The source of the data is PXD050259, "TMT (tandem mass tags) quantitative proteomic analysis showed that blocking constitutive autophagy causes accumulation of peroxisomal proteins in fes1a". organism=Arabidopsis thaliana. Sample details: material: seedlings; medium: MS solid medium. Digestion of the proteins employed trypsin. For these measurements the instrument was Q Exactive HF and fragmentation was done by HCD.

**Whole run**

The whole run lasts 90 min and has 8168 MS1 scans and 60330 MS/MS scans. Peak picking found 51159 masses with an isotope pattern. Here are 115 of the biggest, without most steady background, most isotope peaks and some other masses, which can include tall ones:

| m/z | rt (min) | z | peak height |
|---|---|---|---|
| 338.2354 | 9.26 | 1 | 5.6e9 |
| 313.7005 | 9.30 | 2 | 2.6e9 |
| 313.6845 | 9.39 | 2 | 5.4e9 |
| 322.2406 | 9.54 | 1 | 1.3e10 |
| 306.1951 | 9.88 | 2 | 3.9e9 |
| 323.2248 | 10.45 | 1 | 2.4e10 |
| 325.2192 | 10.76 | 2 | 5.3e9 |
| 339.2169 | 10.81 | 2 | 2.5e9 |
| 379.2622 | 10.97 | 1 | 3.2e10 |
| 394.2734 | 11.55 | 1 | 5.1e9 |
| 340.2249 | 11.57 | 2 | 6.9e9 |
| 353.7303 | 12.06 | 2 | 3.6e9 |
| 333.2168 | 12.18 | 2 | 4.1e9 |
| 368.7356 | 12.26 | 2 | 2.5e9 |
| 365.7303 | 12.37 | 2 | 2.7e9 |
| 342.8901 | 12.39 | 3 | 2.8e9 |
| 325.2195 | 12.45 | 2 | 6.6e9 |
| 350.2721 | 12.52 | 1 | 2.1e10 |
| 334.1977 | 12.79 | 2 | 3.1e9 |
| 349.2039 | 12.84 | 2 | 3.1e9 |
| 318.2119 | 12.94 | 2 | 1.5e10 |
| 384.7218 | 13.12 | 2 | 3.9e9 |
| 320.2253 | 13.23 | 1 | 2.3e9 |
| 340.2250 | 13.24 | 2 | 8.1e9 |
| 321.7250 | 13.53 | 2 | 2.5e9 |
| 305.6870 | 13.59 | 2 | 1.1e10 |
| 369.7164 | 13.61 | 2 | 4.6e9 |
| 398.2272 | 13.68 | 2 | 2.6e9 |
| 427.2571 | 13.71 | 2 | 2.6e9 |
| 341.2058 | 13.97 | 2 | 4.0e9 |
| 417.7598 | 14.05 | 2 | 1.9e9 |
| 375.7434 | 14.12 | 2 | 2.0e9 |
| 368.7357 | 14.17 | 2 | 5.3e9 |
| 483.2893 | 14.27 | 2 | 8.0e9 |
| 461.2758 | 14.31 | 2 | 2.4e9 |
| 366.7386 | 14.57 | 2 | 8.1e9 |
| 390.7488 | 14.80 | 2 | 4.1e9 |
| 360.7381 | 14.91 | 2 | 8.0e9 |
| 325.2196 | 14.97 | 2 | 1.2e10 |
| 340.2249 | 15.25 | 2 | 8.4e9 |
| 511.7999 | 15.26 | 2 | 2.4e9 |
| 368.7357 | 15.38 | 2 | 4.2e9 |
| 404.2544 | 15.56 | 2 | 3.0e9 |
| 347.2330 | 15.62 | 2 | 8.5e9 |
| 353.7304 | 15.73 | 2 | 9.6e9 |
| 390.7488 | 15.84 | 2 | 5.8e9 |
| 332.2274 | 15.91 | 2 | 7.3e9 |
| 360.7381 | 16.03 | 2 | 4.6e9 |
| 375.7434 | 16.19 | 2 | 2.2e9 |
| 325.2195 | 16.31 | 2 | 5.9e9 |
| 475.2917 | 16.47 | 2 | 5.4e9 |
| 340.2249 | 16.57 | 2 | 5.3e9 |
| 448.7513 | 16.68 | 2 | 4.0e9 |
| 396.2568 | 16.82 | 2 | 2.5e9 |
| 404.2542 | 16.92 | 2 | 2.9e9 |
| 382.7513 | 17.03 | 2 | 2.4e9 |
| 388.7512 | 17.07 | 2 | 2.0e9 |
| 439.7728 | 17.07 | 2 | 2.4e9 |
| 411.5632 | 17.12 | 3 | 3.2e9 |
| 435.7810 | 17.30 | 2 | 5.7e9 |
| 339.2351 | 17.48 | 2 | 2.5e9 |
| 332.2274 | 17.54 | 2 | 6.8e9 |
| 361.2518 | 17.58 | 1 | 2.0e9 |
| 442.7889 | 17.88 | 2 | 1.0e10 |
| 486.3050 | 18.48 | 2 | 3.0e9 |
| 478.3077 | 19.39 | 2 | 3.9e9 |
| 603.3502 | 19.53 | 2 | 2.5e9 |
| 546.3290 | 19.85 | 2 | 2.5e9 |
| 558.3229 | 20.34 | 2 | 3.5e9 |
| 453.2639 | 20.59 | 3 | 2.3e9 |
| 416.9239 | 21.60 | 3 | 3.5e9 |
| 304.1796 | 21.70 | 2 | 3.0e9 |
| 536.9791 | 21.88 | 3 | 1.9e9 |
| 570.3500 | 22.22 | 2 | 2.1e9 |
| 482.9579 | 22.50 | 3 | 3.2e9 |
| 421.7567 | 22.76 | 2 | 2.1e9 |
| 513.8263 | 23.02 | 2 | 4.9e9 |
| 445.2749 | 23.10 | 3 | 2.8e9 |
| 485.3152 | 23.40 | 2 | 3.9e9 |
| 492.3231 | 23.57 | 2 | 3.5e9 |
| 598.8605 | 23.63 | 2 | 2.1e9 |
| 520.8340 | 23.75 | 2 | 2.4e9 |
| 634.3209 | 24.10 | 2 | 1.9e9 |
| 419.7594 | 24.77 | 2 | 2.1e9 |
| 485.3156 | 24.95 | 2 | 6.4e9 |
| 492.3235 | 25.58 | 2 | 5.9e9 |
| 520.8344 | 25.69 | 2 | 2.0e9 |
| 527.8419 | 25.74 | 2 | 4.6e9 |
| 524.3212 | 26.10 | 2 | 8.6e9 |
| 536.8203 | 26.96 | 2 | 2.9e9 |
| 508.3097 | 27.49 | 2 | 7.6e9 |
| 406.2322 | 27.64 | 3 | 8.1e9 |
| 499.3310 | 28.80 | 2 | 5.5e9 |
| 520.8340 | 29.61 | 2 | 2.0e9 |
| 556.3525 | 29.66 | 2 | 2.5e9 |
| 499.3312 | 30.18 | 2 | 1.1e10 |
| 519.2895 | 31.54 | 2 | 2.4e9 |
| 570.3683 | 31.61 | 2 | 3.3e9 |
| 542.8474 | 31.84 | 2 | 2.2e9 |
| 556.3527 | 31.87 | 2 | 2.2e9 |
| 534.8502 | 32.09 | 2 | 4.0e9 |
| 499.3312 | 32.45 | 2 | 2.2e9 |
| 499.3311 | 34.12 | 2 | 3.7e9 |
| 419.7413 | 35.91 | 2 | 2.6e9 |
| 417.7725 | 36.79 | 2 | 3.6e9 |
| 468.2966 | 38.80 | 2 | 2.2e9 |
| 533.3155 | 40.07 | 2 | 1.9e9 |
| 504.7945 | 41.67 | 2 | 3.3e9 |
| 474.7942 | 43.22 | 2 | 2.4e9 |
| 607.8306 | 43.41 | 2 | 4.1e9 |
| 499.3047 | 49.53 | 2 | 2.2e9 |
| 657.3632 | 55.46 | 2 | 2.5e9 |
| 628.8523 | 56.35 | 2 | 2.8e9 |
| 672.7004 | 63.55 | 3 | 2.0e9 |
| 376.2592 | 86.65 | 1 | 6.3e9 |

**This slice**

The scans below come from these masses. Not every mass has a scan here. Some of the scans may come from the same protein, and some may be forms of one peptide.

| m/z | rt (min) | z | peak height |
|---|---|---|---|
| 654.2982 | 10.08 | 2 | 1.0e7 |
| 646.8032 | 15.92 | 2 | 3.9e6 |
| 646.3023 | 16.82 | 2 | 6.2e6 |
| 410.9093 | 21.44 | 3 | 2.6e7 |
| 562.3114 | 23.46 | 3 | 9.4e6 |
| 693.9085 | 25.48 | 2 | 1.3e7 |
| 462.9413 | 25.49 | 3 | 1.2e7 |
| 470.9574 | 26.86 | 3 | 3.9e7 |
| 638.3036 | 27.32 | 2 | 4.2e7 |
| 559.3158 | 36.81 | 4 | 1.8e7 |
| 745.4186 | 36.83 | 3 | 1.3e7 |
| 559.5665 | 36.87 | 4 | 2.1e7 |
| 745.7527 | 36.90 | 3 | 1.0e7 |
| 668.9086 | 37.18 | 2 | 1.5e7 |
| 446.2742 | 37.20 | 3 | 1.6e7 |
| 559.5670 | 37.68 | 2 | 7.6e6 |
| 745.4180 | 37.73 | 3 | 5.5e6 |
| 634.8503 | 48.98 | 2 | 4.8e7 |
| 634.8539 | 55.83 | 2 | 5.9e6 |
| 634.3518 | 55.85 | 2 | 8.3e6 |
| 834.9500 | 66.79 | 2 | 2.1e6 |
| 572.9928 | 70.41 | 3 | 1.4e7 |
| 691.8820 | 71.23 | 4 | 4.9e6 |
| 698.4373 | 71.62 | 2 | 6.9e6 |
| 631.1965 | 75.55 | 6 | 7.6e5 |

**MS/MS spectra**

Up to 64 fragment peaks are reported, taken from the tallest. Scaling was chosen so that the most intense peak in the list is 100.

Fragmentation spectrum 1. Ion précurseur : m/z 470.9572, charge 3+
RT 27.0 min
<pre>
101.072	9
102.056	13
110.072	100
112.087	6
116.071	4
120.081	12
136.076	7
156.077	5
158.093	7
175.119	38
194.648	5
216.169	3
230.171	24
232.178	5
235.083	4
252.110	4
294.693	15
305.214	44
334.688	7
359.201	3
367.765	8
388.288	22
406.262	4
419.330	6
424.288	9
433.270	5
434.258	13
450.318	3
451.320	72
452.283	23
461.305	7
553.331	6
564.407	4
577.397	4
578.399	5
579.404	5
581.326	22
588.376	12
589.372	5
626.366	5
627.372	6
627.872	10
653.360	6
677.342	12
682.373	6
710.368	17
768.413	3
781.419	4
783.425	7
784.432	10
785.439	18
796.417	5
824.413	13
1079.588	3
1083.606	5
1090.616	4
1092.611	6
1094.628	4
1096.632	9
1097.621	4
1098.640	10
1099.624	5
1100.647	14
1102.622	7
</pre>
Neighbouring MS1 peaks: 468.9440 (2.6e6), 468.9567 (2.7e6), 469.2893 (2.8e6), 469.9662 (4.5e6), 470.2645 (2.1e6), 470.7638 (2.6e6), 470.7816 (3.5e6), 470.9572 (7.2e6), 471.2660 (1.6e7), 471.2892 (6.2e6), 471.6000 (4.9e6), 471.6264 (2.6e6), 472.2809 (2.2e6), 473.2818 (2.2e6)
Fragment annotation: none made
Proposed sequence: unassigned

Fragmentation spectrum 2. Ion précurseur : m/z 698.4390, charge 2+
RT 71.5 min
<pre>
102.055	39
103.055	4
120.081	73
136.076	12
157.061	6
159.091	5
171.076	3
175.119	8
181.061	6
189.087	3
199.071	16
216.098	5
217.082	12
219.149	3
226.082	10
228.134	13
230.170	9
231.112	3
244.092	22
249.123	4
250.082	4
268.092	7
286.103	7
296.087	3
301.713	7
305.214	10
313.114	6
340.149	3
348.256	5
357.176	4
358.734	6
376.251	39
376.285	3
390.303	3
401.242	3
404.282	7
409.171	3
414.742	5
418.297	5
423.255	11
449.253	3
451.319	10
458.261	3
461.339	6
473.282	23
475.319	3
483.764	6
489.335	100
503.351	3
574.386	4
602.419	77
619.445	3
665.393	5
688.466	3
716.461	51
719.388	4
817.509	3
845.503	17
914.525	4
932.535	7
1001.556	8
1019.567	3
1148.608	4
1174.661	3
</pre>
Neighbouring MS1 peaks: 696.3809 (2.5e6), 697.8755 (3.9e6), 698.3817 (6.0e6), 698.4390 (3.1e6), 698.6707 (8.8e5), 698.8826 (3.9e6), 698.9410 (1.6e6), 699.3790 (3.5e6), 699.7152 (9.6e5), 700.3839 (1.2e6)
Fragment annotation: 451.319 -> y1 +K[+304.2071], 418.297 -> b1 +[+304.2071]-L, 489.335 -> b2 +A, 719.388 -> b4 +DD, 390.303 -> a1, 461.339 -> a2, 305.214 -> whole tag
Proposed sequence: [+304.2071]-LADDILK[+304.2071]
Confidence in the match: 50%
Other candidates: [+304.2071]-ALINQTK[+304.2071] - 5%; something else - 45%

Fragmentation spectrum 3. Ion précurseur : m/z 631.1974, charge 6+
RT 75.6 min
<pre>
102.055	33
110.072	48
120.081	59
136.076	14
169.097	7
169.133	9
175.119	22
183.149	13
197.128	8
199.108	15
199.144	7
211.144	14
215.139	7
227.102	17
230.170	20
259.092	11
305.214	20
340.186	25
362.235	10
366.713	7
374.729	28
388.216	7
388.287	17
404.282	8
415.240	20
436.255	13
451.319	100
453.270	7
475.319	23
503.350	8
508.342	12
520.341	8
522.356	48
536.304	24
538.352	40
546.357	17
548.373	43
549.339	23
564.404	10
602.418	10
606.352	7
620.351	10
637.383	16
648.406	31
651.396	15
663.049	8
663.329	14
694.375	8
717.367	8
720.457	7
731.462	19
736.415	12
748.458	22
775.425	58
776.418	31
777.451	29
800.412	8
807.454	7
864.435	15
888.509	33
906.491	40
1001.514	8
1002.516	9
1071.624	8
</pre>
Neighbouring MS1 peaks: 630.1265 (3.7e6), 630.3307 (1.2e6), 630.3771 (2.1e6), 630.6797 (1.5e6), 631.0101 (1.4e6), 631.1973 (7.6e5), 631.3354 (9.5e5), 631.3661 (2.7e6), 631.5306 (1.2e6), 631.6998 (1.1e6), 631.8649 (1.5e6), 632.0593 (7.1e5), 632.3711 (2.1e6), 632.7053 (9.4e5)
Fragment annotation: 451.319 -> y1 +K[+304.2071], 522.356 -> y2 +A, 651.396 -> y3 +E, 748.458 -> y4 +P, 374.729 -> y4^2, 663.049 -> y13^3, 362.235 -> b1 +[+304.2071]-G, 475.319 -> b2 +L, 546.357 -> b3 +A, 775.425 -> b5 +ND, 888.509 -> b6 +L, 340.186 -> PLE internal, 453.270 -> LPLE internal, 102.055 -> imm E, 305.214 -> whole tag
Proposed sequence: [+304.2071]-GLANDLPLELTGTPVPPSK[+304.2071]DIEPAPEAK[+304.2071]
Confidence in the match: 90%

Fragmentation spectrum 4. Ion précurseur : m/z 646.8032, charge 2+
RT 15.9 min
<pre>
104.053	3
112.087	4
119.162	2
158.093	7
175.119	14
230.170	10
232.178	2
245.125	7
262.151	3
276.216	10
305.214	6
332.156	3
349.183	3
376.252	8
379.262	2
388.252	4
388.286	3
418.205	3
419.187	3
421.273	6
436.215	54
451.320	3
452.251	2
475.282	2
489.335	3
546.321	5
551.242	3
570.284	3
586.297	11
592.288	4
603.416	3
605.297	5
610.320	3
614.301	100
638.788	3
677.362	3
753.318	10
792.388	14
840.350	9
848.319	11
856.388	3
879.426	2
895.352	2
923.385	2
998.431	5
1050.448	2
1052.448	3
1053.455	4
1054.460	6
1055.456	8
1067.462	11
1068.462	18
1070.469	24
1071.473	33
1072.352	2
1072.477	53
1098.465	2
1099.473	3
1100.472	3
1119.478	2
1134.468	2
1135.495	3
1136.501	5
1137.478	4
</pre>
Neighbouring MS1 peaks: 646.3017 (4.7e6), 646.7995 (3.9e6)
Fragment annotation: 175.119 -> y1 +R, 262.151 -> y2 +S, 349.183 -> y3 +S, 436.215 -> y4 +S, 551.242 -> y5 +D, 753.318 -> y7 +AM, 840.350 -> y8 +S, 452.251 -> b1 +[+304.2071]-M[+15.9949], 610.320 -> b3 +SA, 856.388 -> b5 +MD, 158.093 -> y1-NH3, 245.125 -> y2-NH3, 332.156 -> y3-NH3, 418.205 -> y4-H2O, 419.187 -> y4-NH3, 475.282 -> b2-CH4SO, 546.321 -> b3-CH4SO, 677.362 -> b4-CH4SO, 792.388 -> b5-CH4SO, 879.426 -> b6-CH4SO, 1099.473 -> b8-H2O, 614.301 -> precursor-CH4SO^2, 104.053 -> imm M, 112.087 -> imm R-NH3, 305.214 -> whole tag, 1100.472 -> b8-H2O isotope
Proposed sequence: [+304.2071]-M[+15.9949]SAMDSSSR with an M+1 precursor
Confidence in the match: 99%

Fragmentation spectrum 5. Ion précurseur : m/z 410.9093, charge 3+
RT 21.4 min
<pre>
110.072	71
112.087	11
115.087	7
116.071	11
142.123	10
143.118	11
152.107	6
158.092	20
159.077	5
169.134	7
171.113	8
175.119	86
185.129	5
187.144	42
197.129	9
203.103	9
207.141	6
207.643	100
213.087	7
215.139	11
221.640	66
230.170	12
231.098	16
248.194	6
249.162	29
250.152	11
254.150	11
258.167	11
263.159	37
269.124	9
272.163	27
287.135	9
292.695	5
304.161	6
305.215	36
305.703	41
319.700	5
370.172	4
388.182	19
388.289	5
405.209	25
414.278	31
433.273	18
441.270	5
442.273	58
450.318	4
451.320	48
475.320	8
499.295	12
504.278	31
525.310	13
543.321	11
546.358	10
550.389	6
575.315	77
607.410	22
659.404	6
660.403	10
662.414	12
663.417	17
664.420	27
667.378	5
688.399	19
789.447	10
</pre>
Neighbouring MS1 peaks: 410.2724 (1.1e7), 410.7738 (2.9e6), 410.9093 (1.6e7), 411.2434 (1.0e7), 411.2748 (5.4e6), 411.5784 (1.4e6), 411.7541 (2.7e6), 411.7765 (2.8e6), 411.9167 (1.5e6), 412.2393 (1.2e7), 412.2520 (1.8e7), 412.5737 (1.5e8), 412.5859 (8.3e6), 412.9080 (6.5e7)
Fragment annotation: 175.119 -> y1 +R, 304.161 -> y2 +E, 405.209 -> y3 +T, 504.278 -> y4 +V, 575.315 -> y5 +A, 688.399 -> y6 +L, 789.447 -> y7 +T, 442.273 -> b1 +[+304.2071]-H, 221.640 -> b1^2, 543.321 -> b2 +T, 272.163 -> b2^2, 158.092 -> y1-NH3, 287.135 -> y2-NH3, 388.182 -> y3-NH3, 525.310 -> b2-H2O, 263.159 -> b2-H2O^2, 319.700 -> b3-H2O^2, 414.278 -> a1, 143.118 -> AV-CO internal, 171.113 -> AV internal, 185.129 -> LA internal, 187.144 -> TL-CO internal, 197.129 -> TL-H2O internal, 203.103 -> TE-CO internal, 213.087 -> TE-H2O internal, 215.139 -> TL internal, 231.098 -> TE internal, 110.072 -> imm H, 112.087 -> imm R-NH3, 305.215 -> whole tag
Proposed sequence: [+304.2071]-HTLAVTER
Confidence in the match: 99%

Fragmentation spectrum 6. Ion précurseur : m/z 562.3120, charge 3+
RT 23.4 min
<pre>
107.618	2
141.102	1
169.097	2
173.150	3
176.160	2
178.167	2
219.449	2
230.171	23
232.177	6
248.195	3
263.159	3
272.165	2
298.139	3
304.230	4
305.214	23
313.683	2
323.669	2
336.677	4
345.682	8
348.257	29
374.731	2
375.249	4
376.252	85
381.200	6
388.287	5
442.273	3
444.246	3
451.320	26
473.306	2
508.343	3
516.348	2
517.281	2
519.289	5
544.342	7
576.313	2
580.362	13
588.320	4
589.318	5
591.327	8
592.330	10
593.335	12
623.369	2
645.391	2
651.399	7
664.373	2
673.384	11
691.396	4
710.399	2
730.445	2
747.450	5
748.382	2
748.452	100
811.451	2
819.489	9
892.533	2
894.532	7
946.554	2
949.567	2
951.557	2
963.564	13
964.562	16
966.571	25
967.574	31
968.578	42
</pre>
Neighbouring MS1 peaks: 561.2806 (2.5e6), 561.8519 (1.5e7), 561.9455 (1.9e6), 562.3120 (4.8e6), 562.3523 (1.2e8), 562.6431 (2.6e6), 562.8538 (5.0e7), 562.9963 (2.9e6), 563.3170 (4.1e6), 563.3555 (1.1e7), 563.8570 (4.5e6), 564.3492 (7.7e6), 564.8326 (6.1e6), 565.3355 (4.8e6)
Fragment annotation: 451.320 -> y1 +K[+304.2071], 508.343 -> y2 +G, 623.369 -> y3 +D, 710.399 -> y4 +S, 811.451 -> y5 +T, 442.273 -> b1 +[+304.2071]-H, 272.165 -> b2^2 +T, 345.682 -> b3^2 +M[+15.9949], 381.200 -> b4^2 +A, 263.159 -> b2-H2O^2, 336.677 -> b3-H2O^2, 305.214 -> whole tag
Proposed sequence: [+304.2071]-HTM[+15.9949]ALTSDGK[+304.2071]
Confidence in the match: 90%

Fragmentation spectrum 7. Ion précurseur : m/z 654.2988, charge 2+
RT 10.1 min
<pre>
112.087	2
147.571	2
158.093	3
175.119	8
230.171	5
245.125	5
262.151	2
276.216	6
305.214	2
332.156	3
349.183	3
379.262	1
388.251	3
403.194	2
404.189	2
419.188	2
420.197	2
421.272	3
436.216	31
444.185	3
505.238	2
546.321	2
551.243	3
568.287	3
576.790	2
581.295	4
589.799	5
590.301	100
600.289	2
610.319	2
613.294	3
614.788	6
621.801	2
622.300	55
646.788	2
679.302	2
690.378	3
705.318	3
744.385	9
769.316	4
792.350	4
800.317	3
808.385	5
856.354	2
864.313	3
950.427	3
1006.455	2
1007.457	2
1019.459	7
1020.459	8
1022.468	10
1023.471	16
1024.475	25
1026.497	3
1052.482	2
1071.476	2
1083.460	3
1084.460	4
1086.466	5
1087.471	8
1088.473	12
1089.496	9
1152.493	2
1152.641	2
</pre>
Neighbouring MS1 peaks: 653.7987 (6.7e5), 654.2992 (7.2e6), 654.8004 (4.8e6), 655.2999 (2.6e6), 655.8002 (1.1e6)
Fragment annotation: 175.119 -> y1 +R, 262.151 -> y2 +S, 349.183 -> y3 +S, 436.216 -> y4 +S, 551.243 -> y5 +D, 769.316 -> y7 +AM[+15.9949], 856.354 -> y8 +S, 610.319 -> b3 +[+304.2071]-M[+15.9949]SA, 158.093 -> y1-NH3, 245.125 -> y2-NH3, 332.156 -> y3-NH3, 419.188 -> y4-NH3, 705.318 -> y7-CH4SO, 792.350 -> y8-CH4SO, 546.321 -> b3-CH4SO, 808.385 -> b5-CH4SO, 622.300 -> precursor-CH4SO^2, 112.087 -> imm R-NH3, 305.214 -> whole tag
Proposed sequence: [+304.2071]-M[+15.9949]SAM[+15.9949]DSSSR
Confidence in the match: 99%

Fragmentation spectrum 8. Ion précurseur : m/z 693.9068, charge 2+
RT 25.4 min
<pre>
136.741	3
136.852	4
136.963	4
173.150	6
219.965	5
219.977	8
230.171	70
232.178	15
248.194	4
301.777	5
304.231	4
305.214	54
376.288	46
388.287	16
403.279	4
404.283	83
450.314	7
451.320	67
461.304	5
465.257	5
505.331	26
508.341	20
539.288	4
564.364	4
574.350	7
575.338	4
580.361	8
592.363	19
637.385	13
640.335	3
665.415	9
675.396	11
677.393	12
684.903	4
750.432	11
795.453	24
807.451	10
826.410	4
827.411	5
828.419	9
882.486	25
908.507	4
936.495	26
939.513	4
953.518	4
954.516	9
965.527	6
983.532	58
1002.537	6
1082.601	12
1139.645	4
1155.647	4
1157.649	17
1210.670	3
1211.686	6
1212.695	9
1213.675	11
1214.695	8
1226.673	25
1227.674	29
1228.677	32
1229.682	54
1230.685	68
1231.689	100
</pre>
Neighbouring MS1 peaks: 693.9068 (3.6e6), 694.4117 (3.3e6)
Fragment annotation: 451.320 -> y1 +K[+304.2071], 580.361 -> y2 +E, 637.385 -> y3 +G, 795.453 -> y5 +TG, 882.486 -> y6 +S, 983.532 -> y7 +T, 404.283 -> b1 +[+304.2071]-V, 505.331 -> b2 +T, 592.363 -> b3 +S, 750.432 -> b5 +TG, 807.451 -> b6 +G, 936.495 -> b7 +E, 965.527 -> y7-H2O, 574.350 -> b3-H2O, 675.396 -> b4-H2O, 376.288 -> a1, 564.364 -> a3, 908.507 -> a7, 684.903 -> precursor-H2O^2, 305.214 -> whole tag
Proposed sequence: [+304.2071]-VTSTGGEK[+304.2071]
Confidence in the match: 99%

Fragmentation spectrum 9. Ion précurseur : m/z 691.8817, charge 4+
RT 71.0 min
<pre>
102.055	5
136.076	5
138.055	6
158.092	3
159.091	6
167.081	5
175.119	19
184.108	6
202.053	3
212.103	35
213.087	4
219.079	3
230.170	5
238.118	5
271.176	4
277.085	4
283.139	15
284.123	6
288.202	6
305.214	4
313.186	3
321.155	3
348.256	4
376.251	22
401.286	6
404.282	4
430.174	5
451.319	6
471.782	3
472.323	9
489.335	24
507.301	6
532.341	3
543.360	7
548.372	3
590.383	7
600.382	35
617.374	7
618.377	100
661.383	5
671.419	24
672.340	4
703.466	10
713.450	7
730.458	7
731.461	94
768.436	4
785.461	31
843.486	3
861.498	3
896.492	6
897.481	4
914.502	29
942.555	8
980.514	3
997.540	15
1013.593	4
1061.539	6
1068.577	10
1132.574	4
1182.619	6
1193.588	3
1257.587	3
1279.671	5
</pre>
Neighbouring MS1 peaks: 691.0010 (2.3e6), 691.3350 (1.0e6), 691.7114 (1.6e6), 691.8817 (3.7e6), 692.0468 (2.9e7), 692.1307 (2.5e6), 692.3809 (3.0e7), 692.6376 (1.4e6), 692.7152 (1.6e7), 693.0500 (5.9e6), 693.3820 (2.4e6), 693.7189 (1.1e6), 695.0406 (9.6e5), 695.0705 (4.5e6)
Fragment annotation: 451.319 -> y1 +K[+304.2071], 548.372 -> y2 +P, 404.282 -> b1 +[+304.2071]-V, 532.341 -> b2 +Q, 661.383 -> b3 +E, 861.498 -> b5 +LS, 618.377 -> y3-NH3, 843.486 -> b5-H2O, 942.555 -> b6-H2O, 102.055 -> imm E, 136.076 -> imm Y, 305.214 -> whole tag
Proposed sequence: [+304.2071]-VQELSVYEINELDRHSPK[+304.2071]
Confidence in the match: 90%
Another precursor seems to contribute: [+304.2071]-AIELPNAM[+15.9949]ENAGAALIR (3+, m/z 692.05): 175.119 -> y1, 288.202 -> y2, 401.286 -> y3, 472.323 -> y4, 489.335 -> b2, 543.360 -> y5, 600.382 -> y6, 671.419 -> y7, 731.461 -> b4, 785.461 -> y8, 914.502 -> y9, 1013.593 -> b7, 1061.539 -> y10, 1132.574 -> y11

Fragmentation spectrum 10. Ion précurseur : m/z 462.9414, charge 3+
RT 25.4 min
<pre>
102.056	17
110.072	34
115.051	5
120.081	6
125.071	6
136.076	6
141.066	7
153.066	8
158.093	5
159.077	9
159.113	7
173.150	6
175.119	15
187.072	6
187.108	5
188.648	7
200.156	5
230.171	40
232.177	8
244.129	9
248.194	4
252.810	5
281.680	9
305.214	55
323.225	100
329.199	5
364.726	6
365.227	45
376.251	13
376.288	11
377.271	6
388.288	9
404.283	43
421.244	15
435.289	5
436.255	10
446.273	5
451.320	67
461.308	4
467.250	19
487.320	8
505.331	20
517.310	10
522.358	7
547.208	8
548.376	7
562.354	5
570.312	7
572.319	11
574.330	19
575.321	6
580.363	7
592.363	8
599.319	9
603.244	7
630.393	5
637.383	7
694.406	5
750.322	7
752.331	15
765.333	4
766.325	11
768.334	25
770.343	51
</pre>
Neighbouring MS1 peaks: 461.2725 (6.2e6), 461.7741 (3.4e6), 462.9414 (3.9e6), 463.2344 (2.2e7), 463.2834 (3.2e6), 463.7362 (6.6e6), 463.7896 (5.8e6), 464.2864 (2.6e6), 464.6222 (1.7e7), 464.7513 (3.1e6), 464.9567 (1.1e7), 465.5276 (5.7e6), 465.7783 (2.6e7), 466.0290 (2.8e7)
Same neutral mass as scan 8, at another charge and at about the same time. Recurring here: that scan's b1, b2, b3, y1, y2 and y3.
Fragment annotation: 451.320 -> y1 +K[+304.2071], 580.363 -> y2 +E, 637.383 -> y3 +G, 694.406 -> y4 +G, 404.283 -> b1 +[+304.2071]-V, 505.331 -> b2 +T, 592.363 -> b3 +S, 562.354 -> y2-H2O, 281.680 -> y2-H2O^2, 487.320 -> b2-H2O, 376.288 -> a1, 102.056 -> imm E, 305.214 -> whole tag
Proposed sequence: [+304.2071]-VTSTGGEK[+304.2071]
Confidence in the match: 99%

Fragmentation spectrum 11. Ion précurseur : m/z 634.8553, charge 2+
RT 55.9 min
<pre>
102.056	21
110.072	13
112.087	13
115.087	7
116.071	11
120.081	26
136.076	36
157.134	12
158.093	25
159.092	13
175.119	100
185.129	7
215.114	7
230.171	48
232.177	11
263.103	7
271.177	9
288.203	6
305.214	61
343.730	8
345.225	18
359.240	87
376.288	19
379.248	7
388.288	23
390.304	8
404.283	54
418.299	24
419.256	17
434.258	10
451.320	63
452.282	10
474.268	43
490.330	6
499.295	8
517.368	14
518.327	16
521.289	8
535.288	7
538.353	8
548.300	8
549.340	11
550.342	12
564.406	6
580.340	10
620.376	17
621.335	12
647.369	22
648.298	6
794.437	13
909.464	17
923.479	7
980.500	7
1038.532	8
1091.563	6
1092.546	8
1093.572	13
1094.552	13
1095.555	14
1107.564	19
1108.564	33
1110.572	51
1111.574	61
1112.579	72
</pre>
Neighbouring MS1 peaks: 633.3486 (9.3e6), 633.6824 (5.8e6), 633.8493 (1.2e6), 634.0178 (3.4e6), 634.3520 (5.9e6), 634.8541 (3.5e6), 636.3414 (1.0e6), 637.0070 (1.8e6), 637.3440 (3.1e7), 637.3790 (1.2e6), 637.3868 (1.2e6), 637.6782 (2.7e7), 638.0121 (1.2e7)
Fragment annotation: 175.119 -> y1 +R, 288.203 -> y2 +L, 359.240 -> y3 +A, 474.268 -> y4 +D, 621.335 -> y5 +F, 419.256 -> b1 +[+304.2071]-N, 518.327 -> b2 +V, 647.369 -> b3 +E, 794.437 -> b4 +F, 909.464 -> b5 +D, 980.500 -> b6 +A, 158.093 -> y1-NH3, 271.177 -> y2-NH3, 490.330 -> a2, 102.056 -> imm E, 112.087 -> imm R-NH3, 120.081 -> imm F, 305.214 -> whole tag
Proposed sequence: [+304.2071]-NVEFDALR with an M+1 precursor
Confidence in the match: 99%

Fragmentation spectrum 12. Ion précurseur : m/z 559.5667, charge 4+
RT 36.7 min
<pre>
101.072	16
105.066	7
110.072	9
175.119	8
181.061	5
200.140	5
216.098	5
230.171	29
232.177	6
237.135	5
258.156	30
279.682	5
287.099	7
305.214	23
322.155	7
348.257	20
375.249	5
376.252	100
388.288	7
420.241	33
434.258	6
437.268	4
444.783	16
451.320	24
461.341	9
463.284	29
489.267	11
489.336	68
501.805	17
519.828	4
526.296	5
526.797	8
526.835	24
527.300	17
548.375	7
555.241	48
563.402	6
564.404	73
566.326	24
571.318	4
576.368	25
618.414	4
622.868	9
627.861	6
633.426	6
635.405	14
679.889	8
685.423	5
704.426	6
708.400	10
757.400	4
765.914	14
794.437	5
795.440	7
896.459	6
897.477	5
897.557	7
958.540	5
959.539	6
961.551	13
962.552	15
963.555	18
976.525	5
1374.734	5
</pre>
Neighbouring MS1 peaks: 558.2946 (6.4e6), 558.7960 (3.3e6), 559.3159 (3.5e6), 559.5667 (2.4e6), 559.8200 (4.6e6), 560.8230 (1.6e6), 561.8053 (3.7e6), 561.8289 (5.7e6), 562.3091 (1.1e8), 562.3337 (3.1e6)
Fragment annotation: 451.320 -> y1 +K[+304.2071], 635.405 -> y3 +PS, 444.783 -> y5^2 +PR, 501.805 -> y6^2 +N, 566.326 -> y7^2 +E, 622.868 -> y8^2 +I, 679.889 -> y9^2 +N, 708.400 -> y10^2 +G, 765.914 -> y11^2 +N[+0.9840], 376.252 -> b1 +[+304.2071]-A, 489.336 -> b2 +L, 576.368 -> b3 +S, 704.426 -> b4 +Q, 757.400 -> y11-NH3^2, 348.257 -> a1, 461.341 -> a2, 548.375 -> a3, 287.099 -> N[+0.9840]GN internal, 101.072 -> imm Q, 305.214 -> whole tag
Proposed sequence: [+304.2071]-ALSQN[+0.9840]GNIENPRPSK[+304.2071] with an M+1 precursor
Confidence in the match: 90%

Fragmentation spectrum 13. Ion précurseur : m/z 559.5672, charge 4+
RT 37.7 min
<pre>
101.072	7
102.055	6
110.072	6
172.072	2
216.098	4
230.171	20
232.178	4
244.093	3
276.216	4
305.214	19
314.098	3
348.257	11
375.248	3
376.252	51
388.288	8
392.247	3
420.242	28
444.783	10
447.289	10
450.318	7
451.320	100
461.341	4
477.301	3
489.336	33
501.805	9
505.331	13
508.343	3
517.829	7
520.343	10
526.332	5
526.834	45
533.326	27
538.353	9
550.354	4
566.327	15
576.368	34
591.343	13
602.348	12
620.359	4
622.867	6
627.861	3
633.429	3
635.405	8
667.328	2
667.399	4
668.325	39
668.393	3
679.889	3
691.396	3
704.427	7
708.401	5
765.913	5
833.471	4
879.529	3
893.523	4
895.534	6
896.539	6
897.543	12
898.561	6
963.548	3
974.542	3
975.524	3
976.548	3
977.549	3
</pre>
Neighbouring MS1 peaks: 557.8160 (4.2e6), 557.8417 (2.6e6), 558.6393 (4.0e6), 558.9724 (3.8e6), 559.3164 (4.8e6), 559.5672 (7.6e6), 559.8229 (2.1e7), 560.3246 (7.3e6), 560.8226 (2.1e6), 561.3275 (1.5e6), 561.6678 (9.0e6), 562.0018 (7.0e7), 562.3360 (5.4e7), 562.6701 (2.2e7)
Fragment annotation: 451.320 -> y1 +K[+304.2071], 538.353 -> y2 +S, 635.405 -> y3 +P, 444.783 -> y5^2 +PR, 501.805 -> y6^2 +N, 566.327 -> y7^2 +E, 622.867 -> y8^2 +I, 679.889 -> y9^2 +N, 708.401 -> y10^2 +G, 765.913 -> y11^2 +N[+0.9840], 376.252 -> b1 +[+304.2071]-A, 489.336 -> b2 +L, 576.368 -> b3 +S, 704.427 -> b4 +Q, 520.343 -> y2-H2O, 348.257 -> a1, 461.341 -> a2, 172.072 -> GN internal, 216.098 -> SQ internal, 244.093 -> QN[+0.9840] internal, 101.072 -> imm Q, 102.055 -> imm E, 305.214 -> whole tag
Proposed sequence: [+304.2071]-ALSQN[+0.9840]GNIENPRPSK[+304.2071] with an M+1 precursor
Confidence in the match: 90%

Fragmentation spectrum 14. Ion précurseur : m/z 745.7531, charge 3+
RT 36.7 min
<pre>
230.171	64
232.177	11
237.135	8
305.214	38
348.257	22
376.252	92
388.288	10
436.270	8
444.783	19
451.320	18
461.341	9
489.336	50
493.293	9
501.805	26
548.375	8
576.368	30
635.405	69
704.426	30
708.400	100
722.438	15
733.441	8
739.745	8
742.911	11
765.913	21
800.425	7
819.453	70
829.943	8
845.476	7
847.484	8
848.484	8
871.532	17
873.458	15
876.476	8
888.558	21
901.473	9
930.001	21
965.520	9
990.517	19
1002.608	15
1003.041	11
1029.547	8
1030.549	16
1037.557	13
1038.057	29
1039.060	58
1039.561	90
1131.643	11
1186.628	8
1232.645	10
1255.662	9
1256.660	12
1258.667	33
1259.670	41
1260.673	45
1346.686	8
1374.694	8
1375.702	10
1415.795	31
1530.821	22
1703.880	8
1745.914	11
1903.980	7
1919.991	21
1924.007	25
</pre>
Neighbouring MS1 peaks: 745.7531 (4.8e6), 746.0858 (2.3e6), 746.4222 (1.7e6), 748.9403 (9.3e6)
Fragment annotation: 451.320 -> y1 +K[+304.2071], 635.405 -> y3 +PS, 888.558 -> y5 +PR, 444.783 -> y5^2, 1002.608 -> y6 +N, 501.805 -> y6^2, 1131.643 -> y7 +E, 1415.795 -> y10 +GNI, 708.400 -> y10^2, 1530.821 -> y11 +N[+0.9840], 765.913 -> y11^2, 829.943 -> y12^2 +Q, 1745.914 -> y13 +S, 873.458 -> y13^2, 930.001 -> y14^2 +L, 376.252 -> b1 +[+304.2071]-A, 489.336 -> b2 +L, 576.368 -> b3 +S, 704.426 -> b4 +Q, 819.453 -> b5 +N[+0.9840], 876.476 -> b6 +G, 990.517 -> b7 +N, 1232.645 -> b9 +IE, 1346.686 -> b10 +N, 800.425 -> b12^2 +PR, 871.532 -> y5-NH3, 436.270 -> y5-NH3^2, 493.293 -> y6-NH3^2, 348.257 -> a1, 461.341 -> a2, 548.375 -> a3, 848.484 -> a6, 739.745 -> precursor-NH3^3, 305.214 -> whole tag
Proposed sequence: [+304.2071]-ALSQN[+0.9840]GNIENPRPSK[+304.2071] with an M+1 precursor
Confidence in the match: 90%

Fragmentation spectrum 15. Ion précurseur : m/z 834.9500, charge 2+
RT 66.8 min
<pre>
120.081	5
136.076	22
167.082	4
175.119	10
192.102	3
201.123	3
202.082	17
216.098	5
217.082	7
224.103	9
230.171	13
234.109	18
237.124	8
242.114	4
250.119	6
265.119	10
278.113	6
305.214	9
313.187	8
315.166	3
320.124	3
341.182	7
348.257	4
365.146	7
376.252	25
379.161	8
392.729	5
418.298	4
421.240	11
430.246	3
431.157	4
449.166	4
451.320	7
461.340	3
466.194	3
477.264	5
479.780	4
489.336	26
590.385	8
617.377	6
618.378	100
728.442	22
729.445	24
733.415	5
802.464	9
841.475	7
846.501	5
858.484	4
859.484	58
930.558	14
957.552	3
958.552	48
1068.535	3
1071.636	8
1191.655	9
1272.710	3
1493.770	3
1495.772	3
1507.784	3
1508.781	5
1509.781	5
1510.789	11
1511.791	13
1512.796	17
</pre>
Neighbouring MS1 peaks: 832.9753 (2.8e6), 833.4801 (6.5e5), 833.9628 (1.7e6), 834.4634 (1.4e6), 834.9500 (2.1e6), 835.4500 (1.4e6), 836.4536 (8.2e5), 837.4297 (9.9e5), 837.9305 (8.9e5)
Fragment annotation: 234.109 -> y2 +TN, 376.252 -> b1 +[+304.2071]-A, 489.336 -> b2 +L, 618.378 -> b3 +E, 802.464 -> b5 +PS, 859.484 -> b6 +G, 958.552 -> b7 +V, 1071.636 -> b8 +I, 1272.710 -> b10 +SN, 216.098 -> y2-H2O, 217.082 -> y2-NH3, 379.161 -> y3-H2O, 841.475 -> b6-H2O, 348.257 -> a1, 461.340 -> a2, 590.385 -> a3, 930.558 -> a7, 201.123 -> IS internal, 202.082 -> SN internal, 224.103 -> PSG-H2O internal, 237.124 -> YT-CO internal, 242.114 -> PSG internal, 250.119 -> NY-CO internal, 265.119 -> YT internal, 278.113 -> NY internal, 315.166 -> ISN internal, 341.182 -> PSGV internal, 365.146 -> SNY internal, 466.194 -> SNYT internal, 136.076 -> imm Y, 305.214 -> whole tag
Proposed sequence: [+304.2071]-ALEPSGVISNYTN
Confidence in the match: 90%

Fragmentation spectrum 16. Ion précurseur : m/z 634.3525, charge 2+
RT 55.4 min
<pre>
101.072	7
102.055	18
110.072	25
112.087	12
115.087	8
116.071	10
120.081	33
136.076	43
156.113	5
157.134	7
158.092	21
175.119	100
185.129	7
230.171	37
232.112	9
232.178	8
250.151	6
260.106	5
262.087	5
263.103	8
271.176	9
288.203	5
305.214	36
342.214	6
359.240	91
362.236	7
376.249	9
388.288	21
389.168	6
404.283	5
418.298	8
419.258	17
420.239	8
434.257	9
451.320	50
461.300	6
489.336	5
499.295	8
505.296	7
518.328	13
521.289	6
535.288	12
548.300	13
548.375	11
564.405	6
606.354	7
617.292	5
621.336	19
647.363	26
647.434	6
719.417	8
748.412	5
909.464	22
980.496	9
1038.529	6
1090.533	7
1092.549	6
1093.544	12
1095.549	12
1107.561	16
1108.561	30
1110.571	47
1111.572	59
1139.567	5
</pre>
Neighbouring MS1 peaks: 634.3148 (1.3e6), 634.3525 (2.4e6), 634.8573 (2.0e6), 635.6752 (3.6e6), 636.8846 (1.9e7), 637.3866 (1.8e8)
Fragment annotation: 175.119 -> y1 +R, 288.203 -> y2 +L, 359.240 -> y3 +A, 621.336 -> y5 +FD, 419.258 -> b1 +[+304.2071]-N, 518.328 -> b2 +V, 647.363 -> b3 +E, 909.464 -> b5 +FD, 980.496 -> b6 +A, 158.092 -> y1-NH3, 271.176 -> y2-NH3, 342.214 -> y3-NH3, 102.055 -> imm E, 112.087 -> imm R-NH3, 120.081 -> imm F, 305.214 -> whole tag
Proposed sequence: [+304.2071]-NVEFDALR
Confidence in the match: 99%

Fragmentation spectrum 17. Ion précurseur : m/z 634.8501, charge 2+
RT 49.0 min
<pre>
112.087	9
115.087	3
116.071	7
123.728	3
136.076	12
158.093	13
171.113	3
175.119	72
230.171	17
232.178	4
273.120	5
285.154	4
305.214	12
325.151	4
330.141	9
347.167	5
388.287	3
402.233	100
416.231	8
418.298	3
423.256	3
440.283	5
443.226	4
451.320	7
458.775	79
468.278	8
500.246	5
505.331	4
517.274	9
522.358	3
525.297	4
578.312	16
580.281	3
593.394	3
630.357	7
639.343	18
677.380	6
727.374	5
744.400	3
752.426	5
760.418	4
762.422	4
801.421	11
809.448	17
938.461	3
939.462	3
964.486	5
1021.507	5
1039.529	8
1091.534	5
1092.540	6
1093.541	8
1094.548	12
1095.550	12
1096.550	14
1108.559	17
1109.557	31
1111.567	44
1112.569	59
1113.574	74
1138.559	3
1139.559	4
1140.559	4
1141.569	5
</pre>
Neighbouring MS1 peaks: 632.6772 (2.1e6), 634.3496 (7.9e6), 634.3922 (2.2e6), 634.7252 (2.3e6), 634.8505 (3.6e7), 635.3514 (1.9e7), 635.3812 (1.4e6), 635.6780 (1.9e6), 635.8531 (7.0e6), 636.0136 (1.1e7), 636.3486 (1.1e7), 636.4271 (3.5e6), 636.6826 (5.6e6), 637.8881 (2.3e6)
Fragment annotation: 175.119 -> y1 +R, 347.167 -> y3 +GD, 517.274 -> y5 +GL, 630.357 -> y6 +L, 744.400 -> y7 +N, 801.421 -> y8 +G, 468.278 -> b1 +[+304.2071]-Y, 525.297 -> b2 +G, 639.343 -> b3 +N, 752.426 -> b4 +L, 809.448 -> b5 +G, 158.093 -> y1-NH3, 273.120 -> y2-NH3, 330.141 -> y3-NH3, 443.226 -> y4-NH3, 500.246 -> y5-NH3, 727.374 -> y7-NH3, 440.283 -> a1, 285.154 -> GNL internal, 112.087 -> imm R-NH3, 136.076 -> imm Y, 305.214 -> whole tag
Proposed sequence: [+304.2071]-YGNLGLGDR
Confidence in the match: 99%

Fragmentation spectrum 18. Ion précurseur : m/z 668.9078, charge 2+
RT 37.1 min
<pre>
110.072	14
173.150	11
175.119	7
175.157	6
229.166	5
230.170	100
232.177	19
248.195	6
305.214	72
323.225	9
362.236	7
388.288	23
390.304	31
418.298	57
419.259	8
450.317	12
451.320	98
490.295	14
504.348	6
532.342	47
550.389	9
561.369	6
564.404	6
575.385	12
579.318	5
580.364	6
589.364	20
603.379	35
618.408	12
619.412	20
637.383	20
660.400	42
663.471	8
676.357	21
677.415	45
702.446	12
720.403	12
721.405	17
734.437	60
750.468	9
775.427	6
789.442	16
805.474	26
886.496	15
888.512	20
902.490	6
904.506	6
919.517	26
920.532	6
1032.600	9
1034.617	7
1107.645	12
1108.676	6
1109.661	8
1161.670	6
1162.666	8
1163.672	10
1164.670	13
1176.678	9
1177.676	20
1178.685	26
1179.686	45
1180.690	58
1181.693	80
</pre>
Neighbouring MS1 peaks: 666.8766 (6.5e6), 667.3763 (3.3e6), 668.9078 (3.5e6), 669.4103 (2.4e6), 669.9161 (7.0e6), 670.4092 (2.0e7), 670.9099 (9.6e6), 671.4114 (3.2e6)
Fragment annotation: 451.320 -> y1 +K[+304.2071], 580.364 -> y2 +E, 677.415 -> y3 +P, 734.437 -> y4 +G, 805.474 -> y5 +A, 919.517 -> y6 +N, 418.298 -> b1 +[+304.2071]-L, 532.342 -> b2 +N, 603.379 -> b3 +A, 660.400 -> b4 +G, 886.496 -> b6 +PE, 902.490 -> y6-NH3, 390.304 -> a1, 504.348 -> a2, 575.385 -> a3, 305.214 -> whole tag
Proposed sequence: [+304.2071]-LNAGPEK[+304.2071]
Confidence in the match: 99%

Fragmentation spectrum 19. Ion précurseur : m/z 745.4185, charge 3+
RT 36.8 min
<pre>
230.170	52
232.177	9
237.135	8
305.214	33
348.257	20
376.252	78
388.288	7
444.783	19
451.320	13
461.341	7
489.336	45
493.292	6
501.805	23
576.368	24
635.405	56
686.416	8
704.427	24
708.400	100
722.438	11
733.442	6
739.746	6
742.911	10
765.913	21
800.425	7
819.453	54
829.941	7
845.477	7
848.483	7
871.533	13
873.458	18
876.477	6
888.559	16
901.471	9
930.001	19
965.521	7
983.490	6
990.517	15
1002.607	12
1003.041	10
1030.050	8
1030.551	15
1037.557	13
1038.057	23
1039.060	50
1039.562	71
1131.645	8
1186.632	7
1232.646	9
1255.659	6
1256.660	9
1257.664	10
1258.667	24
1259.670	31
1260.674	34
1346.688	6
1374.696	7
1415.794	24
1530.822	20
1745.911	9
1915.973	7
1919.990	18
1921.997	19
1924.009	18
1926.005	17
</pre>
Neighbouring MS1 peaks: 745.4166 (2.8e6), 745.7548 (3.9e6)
Fragment annotation: 451.320 -> y1 +K[+304.2071], 635.405 -> y3 +PS, 888.559 -> y5 +PR, 444.783 -> y5^2, 1002.607 -> y6 +N, 501.805 -> y6^2, 1131.645 -> y7 +E, 1415.794 -> y10 +GNI, 708.400 -> y10^2, 1530.822 -> y11 +N[+0.9840], 765.913 -> y11^2, 829.941 -> y12^2 +Q, 1745.911 -> y13 +S, 873.458 -> y13^2, 930.001 -> y14^2 +L, 376.252 -> b1 +[+304.2071]-A, 489.336 -> b2 +L, 576.368 -> b3 +S, 704.427 -> b4 +Q, 819.453 -> b5 +N[+0.9840], 876.477 -> b6 +G, 990.517 -> b7 +N, 1232.646 -> b9 +IE, 1346.688 -> b10 +N, 800.425 -> b12^2 +PR, 871.533 -> y5-NH3, 493.292 -> y6-NH3^2, 686.416 -> b4-H2O, 348.257 -> a1, 461.341 -> a2, 848.483 -> a6, 739.746 -> precursor-NH3^3, 305.214 -> whole tag
Proposed sequence: [+304.2071]-ALSQN[+0.9840]GNIENPRPSK[+304.2071]
Confidence in the match: 99%

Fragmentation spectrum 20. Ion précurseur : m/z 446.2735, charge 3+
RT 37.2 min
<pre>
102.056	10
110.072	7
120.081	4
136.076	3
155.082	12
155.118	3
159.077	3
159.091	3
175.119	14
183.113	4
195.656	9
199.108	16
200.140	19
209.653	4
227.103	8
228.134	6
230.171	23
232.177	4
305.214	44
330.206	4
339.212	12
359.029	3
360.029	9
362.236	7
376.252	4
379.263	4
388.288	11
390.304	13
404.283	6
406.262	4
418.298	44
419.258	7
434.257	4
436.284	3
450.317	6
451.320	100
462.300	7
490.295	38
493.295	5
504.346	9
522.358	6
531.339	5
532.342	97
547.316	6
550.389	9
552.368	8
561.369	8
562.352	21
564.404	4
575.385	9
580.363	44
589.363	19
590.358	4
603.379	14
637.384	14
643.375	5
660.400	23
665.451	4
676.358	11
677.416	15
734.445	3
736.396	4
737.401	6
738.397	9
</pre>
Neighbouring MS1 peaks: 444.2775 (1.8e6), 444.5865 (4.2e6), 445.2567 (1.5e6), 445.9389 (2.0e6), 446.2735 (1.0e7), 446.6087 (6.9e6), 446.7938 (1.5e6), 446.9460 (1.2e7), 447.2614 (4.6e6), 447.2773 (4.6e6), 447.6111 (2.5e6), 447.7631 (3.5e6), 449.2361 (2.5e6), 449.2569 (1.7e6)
Same neutral mass as scan 18, at another charge and at about the same time. The peaks in common include that scan's b1, b2, b3, b4, y1, y2 and y3.
Fragment annotation: 451.320 -> y1 +K[+304.2071], 580.363 -> y2 +E, 677.416 -> y3 +P, 339.212 -> y3^2, 418.298 -> b1 +[+304.2071]-L, 532.342 -> b2 +N, 603.379 -> b3 +A, 660.400 -> b4 +G, 562.352 -> y2-H2O, 330.206 -> y3-H2O^2, 643.375 -> b4-NH3, 390.304 -> a1, 504.346 -> a2, 575.385 -> a3, 155.082 -> GP internal, 199.108 -> PE-CO internal, 227.103 -> PE internal, 102.056 -> imm E, 305.214 -> whole tag
Proposed sequence: [+304.2071]-LNAGPEK[+304.2071]
Confidence in the match: 99%

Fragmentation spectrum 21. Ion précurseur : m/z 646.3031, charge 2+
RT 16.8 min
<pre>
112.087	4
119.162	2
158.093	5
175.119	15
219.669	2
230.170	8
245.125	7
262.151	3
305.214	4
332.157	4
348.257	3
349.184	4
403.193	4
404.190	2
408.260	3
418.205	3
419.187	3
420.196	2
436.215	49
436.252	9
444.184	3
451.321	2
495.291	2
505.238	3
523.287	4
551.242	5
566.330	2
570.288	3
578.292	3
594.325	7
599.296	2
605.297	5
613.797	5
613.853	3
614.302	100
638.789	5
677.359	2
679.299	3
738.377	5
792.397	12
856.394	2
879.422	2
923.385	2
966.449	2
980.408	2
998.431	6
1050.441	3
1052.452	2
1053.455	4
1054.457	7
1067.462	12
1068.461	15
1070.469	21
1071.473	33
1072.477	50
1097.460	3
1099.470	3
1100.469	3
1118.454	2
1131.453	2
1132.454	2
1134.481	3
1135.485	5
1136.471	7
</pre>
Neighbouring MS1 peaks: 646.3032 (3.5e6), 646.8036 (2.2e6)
Against scan 7, this peptide measures about 15.99 Da lighter. Recurring here: that scan's y1, y2, y3, y4 and y5. Moved by the same mass: that scan's b3 to 594.325.
Fragment annotation: 175.119 -> y1 +R, 262.151 -> y2 +S, 349.184 -> y3 +S, 436.215 -> y4 +S, 551.242 -> y5 +D, 436.252 -> b1 +[+304.2071]-M, 523.287 -> b2 +S, 594.325 -> b3 +A, 856.394 -> b5 +M[+15.9949]D, 158.093 -> y1-NH3, 245.125 -> y2-NH3, 332.157 -> y3-NH3, 418.205 -> y4-H2O, 419.187 -> y4-NH3, 677.359 -> b4-CH4SO, 879.422 -> b6-CH4SO, 966.449 -> b7-CH4SO, 1099.470 -> b8-H2O, 408.260 -> a1, 495.291 -> a2, 566.330 -> a3, 614.302 -> precursor-CH4SO^2, 112.087 -> imm R-NH3, 305.214 -> whole tag, 1100.469 -> b8-H2O isotope
Proposed sequence: [+304.2071]-MSAM[+15.9949]DSSSR
Confidence in the match: 99%

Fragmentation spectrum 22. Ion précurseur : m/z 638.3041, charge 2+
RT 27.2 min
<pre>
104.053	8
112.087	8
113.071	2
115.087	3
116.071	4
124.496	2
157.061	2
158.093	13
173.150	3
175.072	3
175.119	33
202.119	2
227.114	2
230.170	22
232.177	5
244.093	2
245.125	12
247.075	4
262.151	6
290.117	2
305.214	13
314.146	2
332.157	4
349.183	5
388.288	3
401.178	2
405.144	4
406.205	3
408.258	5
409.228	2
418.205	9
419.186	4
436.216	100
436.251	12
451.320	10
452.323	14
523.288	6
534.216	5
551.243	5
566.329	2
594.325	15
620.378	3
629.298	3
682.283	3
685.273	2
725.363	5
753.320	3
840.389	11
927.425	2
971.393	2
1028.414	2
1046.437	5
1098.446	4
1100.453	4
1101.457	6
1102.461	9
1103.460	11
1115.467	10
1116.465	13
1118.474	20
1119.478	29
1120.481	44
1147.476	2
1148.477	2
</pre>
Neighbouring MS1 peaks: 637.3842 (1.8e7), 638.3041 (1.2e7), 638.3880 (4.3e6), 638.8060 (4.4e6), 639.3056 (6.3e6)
Relative to scan 21, this peptide measures about 16.00 Da lighter. Recurring here: that scan's b1, b2, b3, y1, y2, y3, y4 and y5. Moved by the same mass: scan 21's b5 to 840.389.
Fragment annotation: 175.119 -> y1 +R, 262.151 -> y2 +S, 349.183 -> y3 +S, 436.216 -> y4 +S, 551.243 -> y5 +D, 682.283 -> y6 +M, 753.320 -> y7 +A, 436.251 -> b1 +[+304.2071]-M, 523.288 -> b2 +S, 594.325 -> b3 +A, 725.363 -> b4 +M, 840.389 -> b5 +D, 927.425 -> b6 +S, 158.093 -> y1-NH3, 245.125 -> y2-NH3, 332.157 -> y3-NH3, 418.205 -> y4-H2O, 419.186 -> y4-NH3, 534.216 -> y5-NH3, 408.258 -> a1, 566.329 -> a3, 629.298 -> precursor-H2O^2, 157.061 -> SS-H2O internal, 175.072 -> SS internal, 247.075 -> MD internal, 290.117 -> SAM internal, 405.144 -> SAMD internal, 104.053 -> imm M, 112.087 -> imm R-NH3, 305.214 -> whole tag
Proposed sequence: [+304.2071]-MSAMDSSSR
Confidence in the match: 99%

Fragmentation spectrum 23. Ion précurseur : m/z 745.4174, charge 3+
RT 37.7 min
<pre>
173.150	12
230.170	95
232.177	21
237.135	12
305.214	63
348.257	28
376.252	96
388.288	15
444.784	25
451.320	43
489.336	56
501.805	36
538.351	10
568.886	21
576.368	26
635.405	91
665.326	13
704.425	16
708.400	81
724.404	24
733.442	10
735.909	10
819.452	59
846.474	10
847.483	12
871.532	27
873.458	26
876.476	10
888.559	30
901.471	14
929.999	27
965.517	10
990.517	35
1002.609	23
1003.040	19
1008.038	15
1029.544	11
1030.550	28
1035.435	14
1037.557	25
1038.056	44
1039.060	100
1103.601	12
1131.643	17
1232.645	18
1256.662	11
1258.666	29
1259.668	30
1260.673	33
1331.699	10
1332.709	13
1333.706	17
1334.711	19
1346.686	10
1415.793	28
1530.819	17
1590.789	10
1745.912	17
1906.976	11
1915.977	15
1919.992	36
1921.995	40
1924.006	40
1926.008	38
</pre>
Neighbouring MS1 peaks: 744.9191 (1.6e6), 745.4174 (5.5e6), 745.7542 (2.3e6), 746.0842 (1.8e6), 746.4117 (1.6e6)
The same precursor as scan 19. Shared peaks include that scan's y6^2, y7, y10, y10^2, y11, y13, y13^2 and y14^2.
Fragment annotation: 451.320 -> y1 +K[+304.2071], 538.351 -> y2 +S, 635.405 -> y3 +P, 888.559 -> y5 +PR, 444.784 -> y5^2, 1002.609 -> y6 +N, 501.805 -> y6^2, 1131.643 -> y7 +E, 1415.793 -> y10 +GNI, 708.400 -> y10^2, 1530.819 -> y11 +N[+0.9840], 1745.912 -> y13 +SQ, 873.458 -> y13^2, 929.999 -> y14^2 +L, 376.252 -> b1 +[+304.2071]-A, 489.336 -> b2 +L, 576.368 -> b3 +S, 704.425 -> b4 +Q, 819.452 -> b5 +N[+0.9840], 876.476 -> b6 +G, 990.517 -> b7 +N, 1103.601 -> b8 +I, 1232.645 -> b9 +E, 1346.686 -> b10 +N, 871.532 -> y5-NH3, 348.257 -> a1, 305.214 -> whole tag
Proposed sequence: [+304.2071]-ALSQN[+0.9840]GNIENPRPSK[+304.2071]
Confidence in the match: 99%

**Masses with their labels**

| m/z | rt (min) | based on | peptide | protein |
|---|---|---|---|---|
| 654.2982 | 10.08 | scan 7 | [+304.2071]-M[+15.9949]SAM[+15.9949]DSSSR | ATPC |
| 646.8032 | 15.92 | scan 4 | [+304.2071]-M[+15.9949]SAMDSSSR with an M+1 precursor | ATPC |
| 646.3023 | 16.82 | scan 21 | [+304.2071]-MSAM[+15.9949]DSSSR | ATPC |
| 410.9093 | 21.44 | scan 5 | [+304.2071]-HTLAVTER | UVR8 |
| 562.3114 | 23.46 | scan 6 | [+304.2071]-HTM[+15.9949]ALTSDGK[+304.2071] | UVR8 |
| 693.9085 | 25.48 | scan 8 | [+304.2071]-VTSTGGEK[+304.2071] | UVR8 |
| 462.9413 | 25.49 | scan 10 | [+304.2071]-VTSTGGEK[+304.2071] | UVR8 |
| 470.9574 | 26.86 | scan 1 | unassigned | - |
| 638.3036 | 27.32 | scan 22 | [+304.2071]-MSAMDSSSR | ATPC |
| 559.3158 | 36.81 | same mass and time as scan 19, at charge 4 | [+304.2071]-ALSQN[+0.9840]GNIENPRPSK[+304.2071] | AOC2 |
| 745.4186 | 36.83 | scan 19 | [+304.2071]-ALSQN[+0.9840]GNIENPRPSK[+304.2071] | AOC2 |
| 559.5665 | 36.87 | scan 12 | [+304.2071]-ALSQN[+0.9840]GNIENPRPSK[+304.2071] with an M+1 precursor | AOC2 |
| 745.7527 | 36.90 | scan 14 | [+304.2071]-ALSQN[+0.9840]GNIENPRPSK[+304.2071] with an M+1 precursor | AOC2 |
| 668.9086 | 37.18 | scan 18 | [+304.2071]-LNAGPEK[+304.2071] | ATPC |
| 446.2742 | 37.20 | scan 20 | [+304.2071]-LNAGPEK[+304.2071] | ATPC |
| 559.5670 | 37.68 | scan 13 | [+304.2071]-ALSQN[+0.9840]GNIENPRPSK[+304.2071] with an M+1 precursor | AOC2 |
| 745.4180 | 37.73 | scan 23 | [+304.2071]-ALSQN[+0.9840]GNIENPRPSK[+304.2071] | AOC2 |
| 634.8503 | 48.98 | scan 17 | [+304.2071]-YGNLGLGDR | UVR8 |
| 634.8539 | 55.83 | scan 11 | [+304.2071]-NVEFDALR with an M+1 precursor | ATPC |
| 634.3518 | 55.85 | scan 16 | [+304.2071]-NVEFDALR | ATPC |
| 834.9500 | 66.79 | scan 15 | [+304.2071]-ALEPSGVISNYTN | AOC2 |
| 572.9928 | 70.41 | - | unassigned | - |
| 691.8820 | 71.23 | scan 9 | [+304.2071]-VQELSVYEINELDRHSPK[+304.2071] | AOC2 |
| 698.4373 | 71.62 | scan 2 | [+304.2071]-LADDILK[+304.2071] (uncertain) | ATPC, if the peptide is right |
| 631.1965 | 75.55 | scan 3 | [+304.2071]-GLANDLPLELTGTPVPPSK[+304.2071]DIEPAPEAK[+304.2071] | AOC2 |

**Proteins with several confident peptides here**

- Scans 3, 9, 12, 13, 14, 15, 19 and 23: 4 peptides of Allene oxide cyclase 2, chloroplastic (AOC2, Q9LS02). These scans cover residues 66-98 and 213-253 of its 253 residues.
- Scans 4, 7, 11, 16, 18, 20, 21 and 22: 3 peptides of ATP synthase subunit gamma, mitochondrial (ATPC, Q96250). These scans cover residues 134-140, 190-197 and 278-286 of its 325 residues. Scan 2 may belong here too.
- Scans 5, 6, 8, 10 and 17: 4 peptides of Ultraviolet-B receptor UVR8 (UVR8, Q9FN03). These scans cover residues 201-209, 218-225, 287-296 and 339-346 of its 440 residues.